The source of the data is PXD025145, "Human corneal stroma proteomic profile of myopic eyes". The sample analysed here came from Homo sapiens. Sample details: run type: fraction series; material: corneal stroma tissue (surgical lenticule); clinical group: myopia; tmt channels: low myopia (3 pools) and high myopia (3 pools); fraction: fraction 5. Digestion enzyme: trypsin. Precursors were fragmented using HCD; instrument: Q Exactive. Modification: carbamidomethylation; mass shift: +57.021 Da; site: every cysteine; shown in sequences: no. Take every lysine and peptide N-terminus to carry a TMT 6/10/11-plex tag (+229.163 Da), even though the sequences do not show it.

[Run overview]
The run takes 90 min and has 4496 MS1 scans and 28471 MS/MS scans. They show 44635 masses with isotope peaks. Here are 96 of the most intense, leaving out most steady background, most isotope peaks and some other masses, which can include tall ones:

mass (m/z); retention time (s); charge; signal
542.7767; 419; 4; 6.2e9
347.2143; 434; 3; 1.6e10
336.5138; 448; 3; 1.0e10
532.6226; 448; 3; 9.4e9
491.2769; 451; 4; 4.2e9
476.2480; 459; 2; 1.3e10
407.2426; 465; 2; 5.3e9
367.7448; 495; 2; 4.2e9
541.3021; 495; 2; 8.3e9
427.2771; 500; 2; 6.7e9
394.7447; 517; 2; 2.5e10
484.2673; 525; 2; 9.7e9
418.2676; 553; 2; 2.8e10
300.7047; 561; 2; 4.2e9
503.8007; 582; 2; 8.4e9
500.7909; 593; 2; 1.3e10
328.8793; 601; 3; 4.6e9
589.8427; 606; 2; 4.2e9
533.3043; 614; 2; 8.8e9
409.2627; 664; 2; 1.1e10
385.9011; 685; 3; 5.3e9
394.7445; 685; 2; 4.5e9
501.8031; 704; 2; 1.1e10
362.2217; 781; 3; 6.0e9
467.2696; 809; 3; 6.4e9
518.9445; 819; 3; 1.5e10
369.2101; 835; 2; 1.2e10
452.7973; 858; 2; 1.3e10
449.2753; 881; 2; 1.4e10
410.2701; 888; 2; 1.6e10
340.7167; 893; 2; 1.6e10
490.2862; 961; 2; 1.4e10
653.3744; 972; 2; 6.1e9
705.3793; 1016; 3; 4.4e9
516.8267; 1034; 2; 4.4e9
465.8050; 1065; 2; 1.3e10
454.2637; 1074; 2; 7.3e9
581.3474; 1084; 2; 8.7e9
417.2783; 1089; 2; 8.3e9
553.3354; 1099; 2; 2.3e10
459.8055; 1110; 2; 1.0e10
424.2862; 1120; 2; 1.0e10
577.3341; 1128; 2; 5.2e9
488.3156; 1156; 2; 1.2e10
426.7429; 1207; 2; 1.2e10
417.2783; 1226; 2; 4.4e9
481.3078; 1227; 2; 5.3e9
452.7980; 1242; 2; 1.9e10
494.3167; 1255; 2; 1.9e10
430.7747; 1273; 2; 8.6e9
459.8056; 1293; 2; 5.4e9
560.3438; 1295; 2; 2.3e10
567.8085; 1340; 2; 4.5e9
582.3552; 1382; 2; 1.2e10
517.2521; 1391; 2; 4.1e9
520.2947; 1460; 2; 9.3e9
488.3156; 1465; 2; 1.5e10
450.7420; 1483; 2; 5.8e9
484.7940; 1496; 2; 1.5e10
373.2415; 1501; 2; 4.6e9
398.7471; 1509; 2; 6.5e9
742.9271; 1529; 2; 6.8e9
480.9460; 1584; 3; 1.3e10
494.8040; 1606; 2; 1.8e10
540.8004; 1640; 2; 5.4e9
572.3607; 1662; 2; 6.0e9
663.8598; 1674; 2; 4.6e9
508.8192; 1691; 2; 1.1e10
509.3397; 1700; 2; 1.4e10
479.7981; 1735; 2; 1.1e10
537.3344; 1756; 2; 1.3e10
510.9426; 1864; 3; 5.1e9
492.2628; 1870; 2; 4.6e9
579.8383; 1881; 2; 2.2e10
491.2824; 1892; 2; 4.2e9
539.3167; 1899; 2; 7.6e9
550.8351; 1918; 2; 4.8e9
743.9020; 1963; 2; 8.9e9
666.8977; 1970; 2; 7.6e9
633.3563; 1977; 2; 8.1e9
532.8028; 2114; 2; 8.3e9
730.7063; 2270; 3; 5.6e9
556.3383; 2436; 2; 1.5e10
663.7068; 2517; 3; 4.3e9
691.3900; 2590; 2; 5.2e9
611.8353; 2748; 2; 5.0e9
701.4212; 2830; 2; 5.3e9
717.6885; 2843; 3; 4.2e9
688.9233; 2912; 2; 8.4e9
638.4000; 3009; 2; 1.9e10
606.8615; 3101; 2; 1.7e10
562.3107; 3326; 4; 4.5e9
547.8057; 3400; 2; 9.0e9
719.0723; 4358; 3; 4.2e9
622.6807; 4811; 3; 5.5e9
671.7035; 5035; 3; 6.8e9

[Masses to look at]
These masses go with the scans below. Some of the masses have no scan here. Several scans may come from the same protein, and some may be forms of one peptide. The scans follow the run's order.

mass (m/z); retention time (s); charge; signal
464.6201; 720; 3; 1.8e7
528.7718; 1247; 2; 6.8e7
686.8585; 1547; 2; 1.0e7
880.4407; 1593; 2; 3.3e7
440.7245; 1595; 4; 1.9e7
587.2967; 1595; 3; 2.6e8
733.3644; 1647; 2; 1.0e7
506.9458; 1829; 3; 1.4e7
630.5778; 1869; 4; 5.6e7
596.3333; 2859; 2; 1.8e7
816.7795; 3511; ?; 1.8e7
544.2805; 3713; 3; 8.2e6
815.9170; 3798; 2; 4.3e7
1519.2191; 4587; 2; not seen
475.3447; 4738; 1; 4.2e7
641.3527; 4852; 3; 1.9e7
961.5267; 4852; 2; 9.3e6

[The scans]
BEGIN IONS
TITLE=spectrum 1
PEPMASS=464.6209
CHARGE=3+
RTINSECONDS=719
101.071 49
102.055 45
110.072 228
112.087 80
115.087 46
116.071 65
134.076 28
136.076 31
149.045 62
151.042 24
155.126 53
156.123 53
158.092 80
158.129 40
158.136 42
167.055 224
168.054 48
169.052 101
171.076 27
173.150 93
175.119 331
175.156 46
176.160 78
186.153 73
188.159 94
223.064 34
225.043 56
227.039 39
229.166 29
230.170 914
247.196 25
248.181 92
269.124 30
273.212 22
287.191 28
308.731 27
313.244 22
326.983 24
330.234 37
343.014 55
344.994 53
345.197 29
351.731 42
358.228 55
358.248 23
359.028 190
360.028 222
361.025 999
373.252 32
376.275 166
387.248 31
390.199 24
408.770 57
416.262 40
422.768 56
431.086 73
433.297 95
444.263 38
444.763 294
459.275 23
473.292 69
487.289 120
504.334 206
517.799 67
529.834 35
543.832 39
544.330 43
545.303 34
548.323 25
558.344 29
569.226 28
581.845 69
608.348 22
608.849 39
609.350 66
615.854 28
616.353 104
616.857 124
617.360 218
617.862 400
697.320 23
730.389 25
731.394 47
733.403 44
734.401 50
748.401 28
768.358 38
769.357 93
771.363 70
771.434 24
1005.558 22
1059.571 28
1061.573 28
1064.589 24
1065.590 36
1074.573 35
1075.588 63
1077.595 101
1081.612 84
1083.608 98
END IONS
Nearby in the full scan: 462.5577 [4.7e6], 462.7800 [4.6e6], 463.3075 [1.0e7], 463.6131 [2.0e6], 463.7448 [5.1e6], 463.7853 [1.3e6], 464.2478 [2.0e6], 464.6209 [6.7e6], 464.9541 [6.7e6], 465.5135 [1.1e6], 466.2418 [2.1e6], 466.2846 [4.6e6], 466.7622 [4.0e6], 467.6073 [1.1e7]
Best match: GKEDAGK
Confidence: 0.90
Peak labels: {"y1": 376.275, "y2": 433.297, "y3": 504.334, "y5": 748.401, "b1": 287.191, "b3^2+": 387.248, "b4^2+": 444.763, "y5-H2O": 730.389, "y6-H2O^2+": 544.330, "imm(E)": 102.055, "whole tag": 230.170}

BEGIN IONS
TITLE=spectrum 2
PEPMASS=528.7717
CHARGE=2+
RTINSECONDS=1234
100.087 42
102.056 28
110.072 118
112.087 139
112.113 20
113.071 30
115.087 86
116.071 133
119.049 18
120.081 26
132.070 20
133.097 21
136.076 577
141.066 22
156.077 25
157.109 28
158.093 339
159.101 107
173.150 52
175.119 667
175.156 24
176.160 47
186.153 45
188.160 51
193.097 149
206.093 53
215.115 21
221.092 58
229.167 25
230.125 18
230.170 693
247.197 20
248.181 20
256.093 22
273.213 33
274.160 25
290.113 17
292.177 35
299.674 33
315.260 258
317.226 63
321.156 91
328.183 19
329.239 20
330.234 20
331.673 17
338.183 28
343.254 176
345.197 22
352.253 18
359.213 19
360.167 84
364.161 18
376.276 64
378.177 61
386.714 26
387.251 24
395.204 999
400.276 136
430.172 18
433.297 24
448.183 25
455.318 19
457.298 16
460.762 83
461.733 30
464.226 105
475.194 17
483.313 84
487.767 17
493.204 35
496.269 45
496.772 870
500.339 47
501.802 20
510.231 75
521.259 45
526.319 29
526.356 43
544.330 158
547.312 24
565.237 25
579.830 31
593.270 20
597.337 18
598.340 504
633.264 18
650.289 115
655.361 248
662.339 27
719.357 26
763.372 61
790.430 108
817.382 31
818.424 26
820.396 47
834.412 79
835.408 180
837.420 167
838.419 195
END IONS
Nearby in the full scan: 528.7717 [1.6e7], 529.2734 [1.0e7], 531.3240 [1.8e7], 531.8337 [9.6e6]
Best match: LGM[Oxidation]DGYR
Confidence: 0.99
Peak labels: {"y1": 175.119, "y2": 338.183, "y3": 395.204, "y4": 510.231, "b1": 343.254, "b2": 400.276, "b3": 547.312, "b4": 662.339, "b5": 719.357, "y1-H2O": 157.109, "y1-NH3": 158.093, "y2-NH3": 321.156, "y3-NH3": 378.177, "y4-NH3": 493.204, "y5-CH4SO": 593.270, "y6-CH4SO": 650.289, "b3-CH4SO": 483.313, "b4-CH4SO": 598.340, "b5-CH4SO": 655.361, "b6-CH4SO": 818.424, "a1": 315.260, "precursor-CH4SO^2+": 496.772, "imm(R-NH3)": 112.087, "imm(Y)": 136.076, "whole tag": 230.170}

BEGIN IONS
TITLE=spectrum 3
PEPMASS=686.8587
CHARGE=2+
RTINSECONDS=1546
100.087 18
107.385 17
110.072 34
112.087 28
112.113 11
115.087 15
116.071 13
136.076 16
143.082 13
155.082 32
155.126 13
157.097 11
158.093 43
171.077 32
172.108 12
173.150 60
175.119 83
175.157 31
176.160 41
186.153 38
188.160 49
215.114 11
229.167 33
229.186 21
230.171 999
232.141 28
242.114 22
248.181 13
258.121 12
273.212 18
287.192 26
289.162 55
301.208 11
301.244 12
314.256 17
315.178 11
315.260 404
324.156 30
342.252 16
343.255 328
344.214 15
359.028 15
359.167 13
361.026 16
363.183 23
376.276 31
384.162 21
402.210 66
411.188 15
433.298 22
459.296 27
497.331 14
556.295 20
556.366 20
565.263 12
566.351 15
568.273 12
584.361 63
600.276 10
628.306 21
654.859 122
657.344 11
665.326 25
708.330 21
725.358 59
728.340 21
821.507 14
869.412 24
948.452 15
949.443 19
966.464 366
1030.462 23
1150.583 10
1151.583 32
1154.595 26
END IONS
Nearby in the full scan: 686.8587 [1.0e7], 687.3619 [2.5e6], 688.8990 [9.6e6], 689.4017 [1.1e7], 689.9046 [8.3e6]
Best match: IPGSPPESM[Oxidation]GR
Confidence: 0.50
Alternatives: another sequence or form (prob. 0.50)
Peak labels: {"y1": 175.119, "y2": 232.141, "y10": 1030.462, "b1": 343.255, "b3": 497.331, "b4": 584.361, "y1-NH3": 158.093, "y2-NH3": 215.114, "y3-CH4SO": 315.178, "y4-CH4SO": 402.210, "y6-CH4SO": 628.306, "y7-CH4SO": 725.358, "y9-CH4SO": 869.412, "y10-CH4SO": 966.464, "b4-H2O": 566.351, "a1": 315.260, "a4": 556.366, "precursor-CH4SO^2+": 654.859, "int. PGS": 242.114, "int. PPE": 324.156, "int. SPPE": 411.188, "int. PGSPPE": 565.263, "imm(R-NH3)": 112.087, "whole tag": 230.171}

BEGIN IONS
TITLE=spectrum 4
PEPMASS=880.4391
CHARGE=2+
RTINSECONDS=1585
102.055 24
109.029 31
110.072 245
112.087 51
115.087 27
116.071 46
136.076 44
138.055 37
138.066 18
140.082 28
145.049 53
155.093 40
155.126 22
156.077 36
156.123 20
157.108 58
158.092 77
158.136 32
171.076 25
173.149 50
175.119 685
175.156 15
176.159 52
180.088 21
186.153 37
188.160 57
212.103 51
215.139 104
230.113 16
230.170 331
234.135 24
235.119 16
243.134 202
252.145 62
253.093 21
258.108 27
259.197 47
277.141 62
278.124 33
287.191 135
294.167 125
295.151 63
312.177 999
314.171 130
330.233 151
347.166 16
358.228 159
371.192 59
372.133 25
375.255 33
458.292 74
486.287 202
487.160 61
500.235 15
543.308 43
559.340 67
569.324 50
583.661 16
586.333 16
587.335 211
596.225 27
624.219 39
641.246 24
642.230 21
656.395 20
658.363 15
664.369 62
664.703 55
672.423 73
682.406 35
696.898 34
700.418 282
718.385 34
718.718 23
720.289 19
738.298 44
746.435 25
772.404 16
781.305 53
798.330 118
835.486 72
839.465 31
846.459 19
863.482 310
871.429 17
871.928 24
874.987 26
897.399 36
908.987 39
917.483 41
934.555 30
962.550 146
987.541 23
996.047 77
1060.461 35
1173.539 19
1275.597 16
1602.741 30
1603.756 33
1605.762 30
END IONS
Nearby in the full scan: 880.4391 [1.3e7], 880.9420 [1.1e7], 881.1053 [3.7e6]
Best match: GAQTLYVPNCDHR
Confidence: 0.99
Peak labels: {"y1": 175.119, "y2": 312.177, "y6": 798.330, "y7": 897.399, "y8": 1060.461, "y9": 1173.539, "b1": 287.191, "b2": 358.228, "b3": 486.287, "b4": 587.335, "b5": 700.418, "b6": 863.482, "b7": 962.550, "y1-H2O": 157.108, "y1-NH3": 158.092, "y2-H2O": 294.167, "y2-NH3": 295.151, "y6-NH3": 781.305, "b4-H2O": 569.324, "b5-H2O": 682.406, "b6-NH3": 846.459, "a1": 259.197, "a2": 330.233, "a3": 458.292, "a4": 559.340, "a5": 672.423, "a6": 835.486, "a7": 934.555, "precursor-H2O^2+": 871.429, "precursor-NH3^2+": 871.928, "int. PN": 212.103, "int. TL": 215.139, "int. QT": 230.113, "int. DH": 253.093, "int. PNC": 372.133, "int. PNCD": 487.160, "int. PNCDH": 624.219, "imm(H)": 110.072, "imm(R-NH3)": 112.087, "imm(Y)": 136.076, "whole tag": 230.170}

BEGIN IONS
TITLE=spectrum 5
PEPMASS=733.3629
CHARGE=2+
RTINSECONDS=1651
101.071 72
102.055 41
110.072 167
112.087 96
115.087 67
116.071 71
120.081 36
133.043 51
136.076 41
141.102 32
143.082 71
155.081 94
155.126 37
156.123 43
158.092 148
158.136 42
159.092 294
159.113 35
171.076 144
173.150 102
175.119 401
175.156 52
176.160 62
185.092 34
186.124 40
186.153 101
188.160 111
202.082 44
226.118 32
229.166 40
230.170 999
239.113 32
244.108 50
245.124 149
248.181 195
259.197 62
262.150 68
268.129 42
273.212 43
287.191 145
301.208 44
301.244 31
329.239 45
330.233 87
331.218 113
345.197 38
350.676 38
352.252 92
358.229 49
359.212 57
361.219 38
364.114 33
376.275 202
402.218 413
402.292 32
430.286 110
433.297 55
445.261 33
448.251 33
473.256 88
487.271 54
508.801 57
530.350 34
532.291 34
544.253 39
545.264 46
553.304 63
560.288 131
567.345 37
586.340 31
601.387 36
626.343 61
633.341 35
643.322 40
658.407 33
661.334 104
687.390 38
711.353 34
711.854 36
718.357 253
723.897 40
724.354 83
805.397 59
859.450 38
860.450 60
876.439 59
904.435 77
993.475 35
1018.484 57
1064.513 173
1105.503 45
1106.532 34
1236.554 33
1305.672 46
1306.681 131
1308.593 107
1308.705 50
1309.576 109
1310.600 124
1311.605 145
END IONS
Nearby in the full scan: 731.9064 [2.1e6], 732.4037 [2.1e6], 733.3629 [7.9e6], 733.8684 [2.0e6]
Best match: GDASTGWNSVSR
Confidence: 0.99
Peak labels: {"y1": 175.119, "y2": 262.150, "y3": 361.219, "y4": 448.251, "y7": 805.397, "y9": 993.475, "y10": 1064.513, "b1": 287.191, "b2": 402.218, "b3": 473.256, "b4": 560.288, "b5": 661.334, "b6": 718.357, "b7": 904.435, "b8": 1018.484, "b9": 1105.503, "y1-NH3": 158.092, "y2-NH3": 245.124, "y5-NH3": 545.264, "b5-H2O": 643.322, "a1": 259.197, "a3": 445.261, "a4": 532.291, "a5": 633.341, "a7": 876.439, "precursor-H2O^2+": 724.354, "imm(R-NH3)": 112.087, "imm(W)": 159.092, "whole tag": 230.170}

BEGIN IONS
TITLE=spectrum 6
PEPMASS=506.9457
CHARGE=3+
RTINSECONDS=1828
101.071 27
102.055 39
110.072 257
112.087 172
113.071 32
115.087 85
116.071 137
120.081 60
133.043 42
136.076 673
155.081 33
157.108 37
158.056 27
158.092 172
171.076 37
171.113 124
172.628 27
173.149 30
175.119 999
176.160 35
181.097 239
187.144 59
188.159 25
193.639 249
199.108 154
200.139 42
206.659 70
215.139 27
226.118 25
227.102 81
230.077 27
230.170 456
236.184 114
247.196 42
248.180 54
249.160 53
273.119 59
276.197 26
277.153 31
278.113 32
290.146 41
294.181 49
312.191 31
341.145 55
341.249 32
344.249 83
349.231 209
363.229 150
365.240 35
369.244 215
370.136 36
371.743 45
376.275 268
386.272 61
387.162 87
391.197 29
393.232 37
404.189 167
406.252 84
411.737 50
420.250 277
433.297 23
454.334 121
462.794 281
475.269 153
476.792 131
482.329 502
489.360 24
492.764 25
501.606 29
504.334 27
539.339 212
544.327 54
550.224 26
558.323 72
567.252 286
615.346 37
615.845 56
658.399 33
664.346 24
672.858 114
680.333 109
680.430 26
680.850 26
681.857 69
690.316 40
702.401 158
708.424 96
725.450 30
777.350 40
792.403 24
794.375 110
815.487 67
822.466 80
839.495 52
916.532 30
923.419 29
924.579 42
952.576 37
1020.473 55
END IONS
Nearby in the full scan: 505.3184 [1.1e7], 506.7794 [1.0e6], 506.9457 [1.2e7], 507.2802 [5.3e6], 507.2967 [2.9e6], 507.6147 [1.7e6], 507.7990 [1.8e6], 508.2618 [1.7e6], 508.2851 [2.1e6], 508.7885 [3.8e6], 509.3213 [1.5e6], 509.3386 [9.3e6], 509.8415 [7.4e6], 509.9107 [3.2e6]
Best match: RLPENLYNDR
Confidence: 0.99
Peak labels: {"y1": 175.119, "y2": 290.146, "y3": 404.189, "y4": 567.252, "y5": 680.333, "y6": 794.375, "y7": 923.419, "y8": 1020.473, "b1": 386.272, "b1^2+": 193.639, "b4": 725.450, "b4^2+": 363.229, "b5": 839.495, "b5^2+": 420.250, "b6": 952.576, "b6^2+": 476.792, "b7^2+": 558.323, "b8^2+": 615.346, "b9^2+": 672.858, "y1-H2O": 157.108, "y1-NH3": 158.092, "y2-NH3": 273.119, "y3-NH3": 387.162, "y4-NH3": 550.224, "y6-NH3": 777.350, "b2-NH3": 482.329, "b4-NH3": 708.424, "b5-NH3": 822.466, "b5-NH3^2+": 411.737, "b9-NH3^2+": 664.346, "a6": 924.579, "int. PE-CO": 199.108, "int. PE": 227.102, "int. ND": 230.077, "int. LY-CO": 249.160, "int. LY": 277.153, "int. YN": 278.113, "int. PEN": 341.145, "int. NLY": 391.197, "imm(E)": 102.055, "imm(R-NH3)": 112.087, "imm(Y)": 136.076, "whole tag": 230.170, "b8^2+ isotope": 615.845}

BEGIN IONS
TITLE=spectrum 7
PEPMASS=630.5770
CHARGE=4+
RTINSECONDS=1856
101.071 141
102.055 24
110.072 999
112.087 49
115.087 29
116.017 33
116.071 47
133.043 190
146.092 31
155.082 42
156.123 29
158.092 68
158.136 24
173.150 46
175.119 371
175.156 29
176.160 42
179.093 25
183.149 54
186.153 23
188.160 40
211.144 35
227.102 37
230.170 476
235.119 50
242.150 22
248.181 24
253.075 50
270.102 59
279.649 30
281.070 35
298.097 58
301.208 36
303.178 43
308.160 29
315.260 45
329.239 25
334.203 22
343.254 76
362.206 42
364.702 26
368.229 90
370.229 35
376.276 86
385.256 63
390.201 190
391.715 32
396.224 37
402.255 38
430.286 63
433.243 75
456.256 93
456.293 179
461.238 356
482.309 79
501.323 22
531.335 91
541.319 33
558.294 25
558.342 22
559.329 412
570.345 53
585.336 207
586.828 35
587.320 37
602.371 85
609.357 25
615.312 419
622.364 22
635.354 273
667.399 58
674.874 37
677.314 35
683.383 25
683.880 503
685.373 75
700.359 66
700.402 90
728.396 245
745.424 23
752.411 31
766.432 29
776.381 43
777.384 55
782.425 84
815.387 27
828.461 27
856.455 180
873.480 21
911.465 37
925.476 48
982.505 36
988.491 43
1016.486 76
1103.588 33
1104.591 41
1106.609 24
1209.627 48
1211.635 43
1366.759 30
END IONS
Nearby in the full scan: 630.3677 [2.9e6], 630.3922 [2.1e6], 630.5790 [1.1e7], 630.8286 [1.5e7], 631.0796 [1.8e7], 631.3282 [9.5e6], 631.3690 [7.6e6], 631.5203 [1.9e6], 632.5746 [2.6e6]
Best match: CAPGLQCHPPKDDEAPLR
Confidence: 0.99
Peak labels: {"y1": 175.119, "y3": 385.256, "y4": 456.293, "y5": 585.336, "y6": 700.359, "y7": 815.387, "y8^2+": 586.828, "y9^2+": 635.354, "y10": 1366.759, "y10^2+": 683.880, "y10^3+": 456.256, "y11^2+": 752.411, "b1": 390.201, "b2": 461.238, "b3": 558.294, "b4": 615.312, "b5": 728.396, "b6": 856.455, "b7": 1016.486, "y1-NH3": 158.092, "y3-NH3": 368.229, "y10-H2O^2+": 674.874, "a1": 362.206, "a2": 433.243, "a4": 587.320, "a5": 700.402, "a6": 828.461, "a7": 988.491, "int. PG": 155.082, "int. PL-CO": 183.149, "int. PL": 211.144, "int. HP": 235.119, "int. LQ": 242.150, "int. CH-CO": 270.102, "int. CH": 298.097, "int. PGLQ": 396.224, "int. PKD": 570.345, "int. PPKD": 667.399, "int. PKDD": 685.373, "int. PPKDD": 782.425, "int. PPKDDE": 911.465, "imm(Q)": 101.071, "imm(E)": 102.055, "imm(H)": 110.072, "imm(R-NH3)": 112.087, "imm(C(cam))": 133.043, "whole tag": 230.170}

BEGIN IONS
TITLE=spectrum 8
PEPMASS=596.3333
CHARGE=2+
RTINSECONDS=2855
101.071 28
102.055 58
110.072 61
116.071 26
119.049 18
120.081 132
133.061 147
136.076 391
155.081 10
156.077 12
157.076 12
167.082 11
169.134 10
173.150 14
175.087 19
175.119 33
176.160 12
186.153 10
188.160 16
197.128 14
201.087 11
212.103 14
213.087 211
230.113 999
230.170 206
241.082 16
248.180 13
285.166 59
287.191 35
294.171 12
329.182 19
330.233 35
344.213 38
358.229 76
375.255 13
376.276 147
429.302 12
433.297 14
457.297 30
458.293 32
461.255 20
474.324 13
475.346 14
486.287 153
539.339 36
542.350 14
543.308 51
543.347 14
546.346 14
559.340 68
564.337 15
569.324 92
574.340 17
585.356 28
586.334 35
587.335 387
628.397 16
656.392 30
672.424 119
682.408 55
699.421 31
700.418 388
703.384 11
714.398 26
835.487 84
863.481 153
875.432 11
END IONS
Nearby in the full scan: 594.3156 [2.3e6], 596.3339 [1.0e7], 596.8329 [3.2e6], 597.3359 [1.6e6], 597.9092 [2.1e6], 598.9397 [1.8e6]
Against scan 4, this peptide measures about 568.21 Da lighter. Recurring here: scan 4's b1, b2, b3, b4, b5 and b6. Shifted by that mass: that scan's y6 to 230.113 (y2 here), y7 to 329.182 (y3 here).
Best match: GAQTLYVPN
Confidence: 0.99
Peak labels: {"y1": 133.061, "y2": 230.113, "y3": 329.182, "b1": 287.191, "b2": 358.229, "b3": 486.287, "b4": 587.335, "b5": 700.418, "b6": 863.481, "y2-H2O": 212.103, "y2-NH3": 213.087, "b4-H2O": 569.324, "b5-H2O": 682.408, "a2": 330.233, "a3": 458.293, "a4": 559.340, "a5": 672.424, "a6": 835.487, "int. VP-CO": 169.134, "int. VP": 197.128, "imm(Q)": 101.071, "imm(Y)": 136.076, "whole tag": 230.170}

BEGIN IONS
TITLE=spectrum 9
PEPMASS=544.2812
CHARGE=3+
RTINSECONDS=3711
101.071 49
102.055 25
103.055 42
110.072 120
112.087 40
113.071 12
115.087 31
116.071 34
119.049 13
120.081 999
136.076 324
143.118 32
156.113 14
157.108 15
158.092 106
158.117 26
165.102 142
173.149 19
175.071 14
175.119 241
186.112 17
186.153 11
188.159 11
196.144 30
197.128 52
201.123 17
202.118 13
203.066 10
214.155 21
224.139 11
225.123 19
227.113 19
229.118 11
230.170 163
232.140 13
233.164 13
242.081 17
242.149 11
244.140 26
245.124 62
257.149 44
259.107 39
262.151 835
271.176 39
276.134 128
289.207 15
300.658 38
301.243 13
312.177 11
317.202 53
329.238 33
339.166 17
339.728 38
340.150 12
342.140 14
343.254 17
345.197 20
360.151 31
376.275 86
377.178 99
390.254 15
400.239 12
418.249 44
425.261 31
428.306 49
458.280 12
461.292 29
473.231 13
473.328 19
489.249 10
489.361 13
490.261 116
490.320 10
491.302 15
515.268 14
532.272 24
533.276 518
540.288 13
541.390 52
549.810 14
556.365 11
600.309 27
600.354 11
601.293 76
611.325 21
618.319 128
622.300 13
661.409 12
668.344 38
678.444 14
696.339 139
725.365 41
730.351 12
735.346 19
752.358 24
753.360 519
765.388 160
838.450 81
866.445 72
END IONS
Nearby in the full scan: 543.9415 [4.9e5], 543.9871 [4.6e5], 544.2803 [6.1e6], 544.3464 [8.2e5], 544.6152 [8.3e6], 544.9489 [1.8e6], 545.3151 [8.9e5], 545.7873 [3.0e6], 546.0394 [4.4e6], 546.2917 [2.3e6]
Best match: STDYGIFQIN[Deamidated]SR
Confidence: 0.99
Peak labels: {"y1": 175.119, "y2": 262.151, "y3": 377.178, "y4": 490.261, "y5": 618.319, "y6": 765.388, "b1": 317.202, "b2": 418.249, "b3": 533.276, "b4": 696.339, "b5": 753.360, "b6": 866.445, "y1-H2O": 157.108, "y1-NH3": 158.092, "y2-H2O": 244.140, "y2-NH3": 245.124, "y3-NH3": 360.151, "y4-NH3": 473.231, "y5-H2O": 600.309, "y5-NH3": 601.293, "y5-H2O^2+": 300.658, "b2-H2O": 400.239, "b3-H2O": 515.268, "b5-H2O": 735.346, "a1": 289.207, "a2": 390.254, "a4": 668.344, "a5": 725.365, "a6": 838.450, "int. N[Deamidated]S-CO": 175.071, "int. IN[Deamidated]-CO": 201.123, "int. N[Deamidated]S": 203.066, "int. QI-CO": 214.155, "int. IN[Deamidated]": 229.118, "int. QI": 242.149, "int. FQ": 276.134, "imm(Q)": 101.071, "imm(R-NH3)": 112.087, "imm(F)": 120.081, "imm(Y)": 136.076, "whole tag": 230.170}

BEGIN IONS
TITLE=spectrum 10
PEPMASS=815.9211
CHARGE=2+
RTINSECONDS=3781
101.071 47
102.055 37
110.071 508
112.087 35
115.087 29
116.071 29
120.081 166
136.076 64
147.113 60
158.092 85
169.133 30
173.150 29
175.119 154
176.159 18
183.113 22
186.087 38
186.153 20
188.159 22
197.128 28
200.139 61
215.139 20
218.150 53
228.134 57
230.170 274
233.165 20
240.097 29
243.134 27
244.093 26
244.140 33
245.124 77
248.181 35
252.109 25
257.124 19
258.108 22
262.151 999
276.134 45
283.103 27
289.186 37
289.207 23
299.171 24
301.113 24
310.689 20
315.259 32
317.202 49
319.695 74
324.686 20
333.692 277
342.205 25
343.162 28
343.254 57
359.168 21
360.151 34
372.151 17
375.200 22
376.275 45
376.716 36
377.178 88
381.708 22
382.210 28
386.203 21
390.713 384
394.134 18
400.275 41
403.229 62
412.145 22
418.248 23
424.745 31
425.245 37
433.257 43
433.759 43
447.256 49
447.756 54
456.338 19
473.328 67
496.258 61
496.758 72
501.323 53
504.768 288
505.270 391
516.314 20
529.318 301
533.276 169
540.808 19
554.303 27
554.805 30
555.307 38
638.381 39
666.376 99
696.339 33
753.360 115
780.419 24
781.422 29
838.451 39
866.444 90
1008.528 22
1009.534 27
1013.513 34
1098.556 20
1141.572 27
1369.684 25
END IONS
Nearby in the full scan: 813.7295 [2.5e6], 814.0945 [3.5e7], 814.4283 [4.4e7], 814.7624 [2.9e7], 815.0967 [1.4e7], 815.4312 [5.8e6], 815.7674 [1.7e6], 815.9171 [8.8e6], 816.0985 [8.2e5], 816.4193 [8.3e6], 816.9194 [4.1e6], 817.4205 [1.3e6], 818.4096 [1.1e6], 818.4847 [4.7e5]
The same neutral mass as scan 9, in a different charge state. The peaks in common include that scan's b2, b3, b4, b5, b6, y1, y2 and y3.
Best match: STDYGIFQIN[Deamidated]SR
Confidence: 0.99
Peak labels: {"y1": 175.119, "y2": 262.151, "y3": 377.178, "y9": 1098.556, "b1": 317.202, "b2": 418.248, "b3": 533.276, "b4": 696.339, "b5": 753.360, "b6": 866.444, "b7": 1013.513, "b8": 1141.572, "b10": 1369.684, "y1-NH3": 158.092, "y2-H2O": 244.140, "y2-NH3": 245.124, "y3-H2O": 359.168, "y3-NH3": 360.151, "a1": 289.207, "a6": 838.451, "imm(Q)": 101.071, "imm(R-NH3)": 112.087, "imm(F)": 120.081, "imm(Y)": 136.076, "whole tag": 230.170}

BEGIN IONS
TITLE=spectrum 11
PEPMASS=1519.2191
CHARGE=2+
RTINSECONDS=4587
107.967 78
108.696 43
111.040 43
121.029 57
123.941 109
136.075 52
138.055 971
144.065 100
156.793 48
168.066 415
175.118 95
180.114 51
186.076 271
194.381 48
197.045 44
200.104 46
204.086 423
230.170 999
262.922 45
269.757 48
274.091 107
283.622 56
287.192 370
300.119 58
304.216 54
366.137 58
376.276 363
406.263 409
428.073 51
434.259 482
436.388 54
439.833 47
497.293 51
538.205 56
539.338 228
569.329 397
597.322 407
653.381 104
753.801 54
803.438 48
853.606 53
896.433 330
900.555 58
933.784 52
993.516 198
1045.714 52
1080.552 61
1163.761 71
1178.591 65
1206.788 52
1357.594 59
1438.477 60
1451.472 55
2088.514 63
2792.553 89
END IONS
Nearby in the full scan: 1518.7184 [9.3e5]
Best match: no reliable match

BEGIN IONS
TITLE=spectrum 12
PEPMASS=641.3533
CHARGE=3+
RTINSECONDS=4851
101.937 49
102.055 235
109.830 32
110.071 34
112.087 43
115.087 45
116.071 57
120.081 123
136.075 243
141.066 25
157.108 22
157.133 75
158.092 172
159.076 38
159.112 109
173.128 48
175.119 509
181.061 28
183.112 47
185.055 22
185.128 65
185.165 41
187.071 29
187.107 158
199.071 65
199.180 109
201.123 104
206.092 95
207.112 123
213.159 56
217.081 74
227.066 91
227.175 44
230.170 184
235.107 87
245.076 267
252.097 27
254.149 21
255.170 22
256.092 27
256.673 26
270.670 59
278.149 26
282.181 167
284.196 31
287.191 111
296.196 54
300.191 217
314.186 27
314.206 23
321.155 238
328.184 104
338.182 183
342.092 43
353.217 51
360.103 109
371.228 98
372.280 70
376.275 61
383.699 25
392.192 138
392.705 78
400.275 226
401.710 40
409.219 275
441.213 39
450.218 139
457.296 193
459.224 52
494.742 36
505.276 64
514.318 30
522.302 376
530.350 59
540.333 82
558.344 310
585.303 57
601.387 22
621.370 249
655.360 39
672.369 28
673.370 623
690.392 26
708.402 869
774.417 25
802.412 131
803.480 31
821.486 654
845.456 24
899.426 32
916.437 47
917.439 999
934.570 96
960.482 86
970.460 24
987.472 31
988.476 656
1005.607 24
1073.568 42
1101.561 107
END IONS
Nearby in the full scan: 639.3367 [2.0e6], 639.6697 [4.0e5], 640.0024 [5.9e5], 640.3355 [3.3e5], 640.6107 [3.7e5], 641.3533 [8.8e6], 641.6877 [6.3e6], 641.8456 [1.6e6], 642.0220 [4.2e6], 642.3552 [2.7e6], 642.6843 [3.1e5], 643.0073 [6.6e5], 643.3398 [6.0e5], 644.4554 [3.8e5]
Best match: GLGTDEDAIISVLAYR
Confidence: 0.99
Peak labels: {"y1": 175.119, "y2": 338.182, "y3": 409.219, "y4": 522.302, "y5": 621.370, "y6": 708.402, "y7": 821.486, "y8": 934.570, "y9": 1005.607, "b1": 287.191, "b2": 400.275, "b3": 457.296, "b4": 558.344, "b5": 673.370, "b6": 802.412, "b7": 917.439, "b8": 988.476, "b9": 1101.561, "y1-H2O": 157.108, "y1-NH3": 158.092, "y2-NH3": 321.155, "y3-NH3": 392.192, "y4-NH3": 505.276, "y6-H2O": 690.392, "y7-H2O": 803.480, "b4-H2O": 540.333, "b5-H2O": 655.360, "b7-H2O": 899.426, "b8-H2O": 970.460, "a2": 372.280, "a4": 530.350, "a6": 774.417, "a8": 960.482, "a9": 1073.568, "int. GT-H2O": 141.066, "int. AI-CO": 157.133, "int. GT": 159.076, "int. SV-CO": 159.112, "int. IS-CO": 173.128, "int. IS-H2O": 183.112, "int. AI": 185.128, "int. VL-CO": 185.165, "int. DA": 187.071, "int. SV": 187.107, "int. TD-H2O": 199.071, "int. II-CO": 199.180, "int. IS": 201.123, "int. AY-CO": 207.112, "int. VL": 213.159, "int. TD": 217.081, "int. DE-H2O": 227.066, "int. II": 227.175, "int. AY": 235.107, "int. DE": 245.076, "int. ISV-H2O": 282.181, "int. VLA": 284.196, "int. IIS-H2O": 296.196, "int. ISV": 300.191, "int. IIS": 314.206, "int. DED-H2O": 342.092, "int. DED": 360.103, "int. SVLA": 371.228, "imm(E)": 102.055, "imm(R-NH3)": 112.087, "imm(Y)": 136.075, "whole tag": 230.170}

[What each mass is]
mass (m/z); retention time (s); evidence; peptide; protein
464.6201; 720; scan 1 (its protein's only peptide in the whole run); GKEDAGK; RER1 (rests on one peptide)
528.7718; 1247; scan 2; LGM[Oxidation]DGYR; LYZ
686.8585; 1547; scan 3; IPGSPPESM[Oxidation]GR (uncertain); GDI2, if the peptide is right
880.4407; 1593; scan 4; GAQTLYVPNCDHR; IGFBP6
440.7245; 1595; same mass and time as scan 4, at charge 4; GAQTLYVPNCDHR; IGFBP6
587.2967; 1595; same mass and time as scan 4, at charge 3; GAQTLYVPNCDHR; IGFBP6
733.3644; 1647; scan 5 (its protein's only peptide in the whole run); GDASTGWNSVSR; CTHRC1 (rests on one peptide)
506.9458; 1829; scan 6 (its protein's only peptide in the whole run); RLPENLYNDR; UQCRB (rests on one peptide)
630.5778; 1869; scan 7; CAPGLQCHPPKDDEAPLR; IGFBP6
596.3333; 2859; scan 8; GAQTLYVPN; IGFBP6
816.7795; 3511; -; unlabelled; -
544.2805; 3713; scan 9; STDYGIFQIN[Deamidated]SR; LYZ
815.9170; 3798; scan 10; STDYGIFQIN[Deamidated]SR; LYZ
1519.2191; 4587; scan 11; unlabelled; -
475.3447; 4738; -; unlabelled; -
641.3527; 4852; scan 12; GLGTDEDAIISVLAYR; ANXA4
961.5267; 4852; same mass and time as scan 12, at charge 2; GLGTDEDAIISVLAYR; ANXA4

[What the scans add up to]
- Scans 2, 9 and 10: 2 peptides of Lysozyme C (LYZ, P61626). These scans cover residues 33-39 and 69-80 of its 148 residues.
- Scans 4, 7 and 8: 3 peptides of Insulin-like growth factor-binding protein 6 (IGFBP6, P24592). These scans cover residues 78-95 and 181-193 of its 240 residues.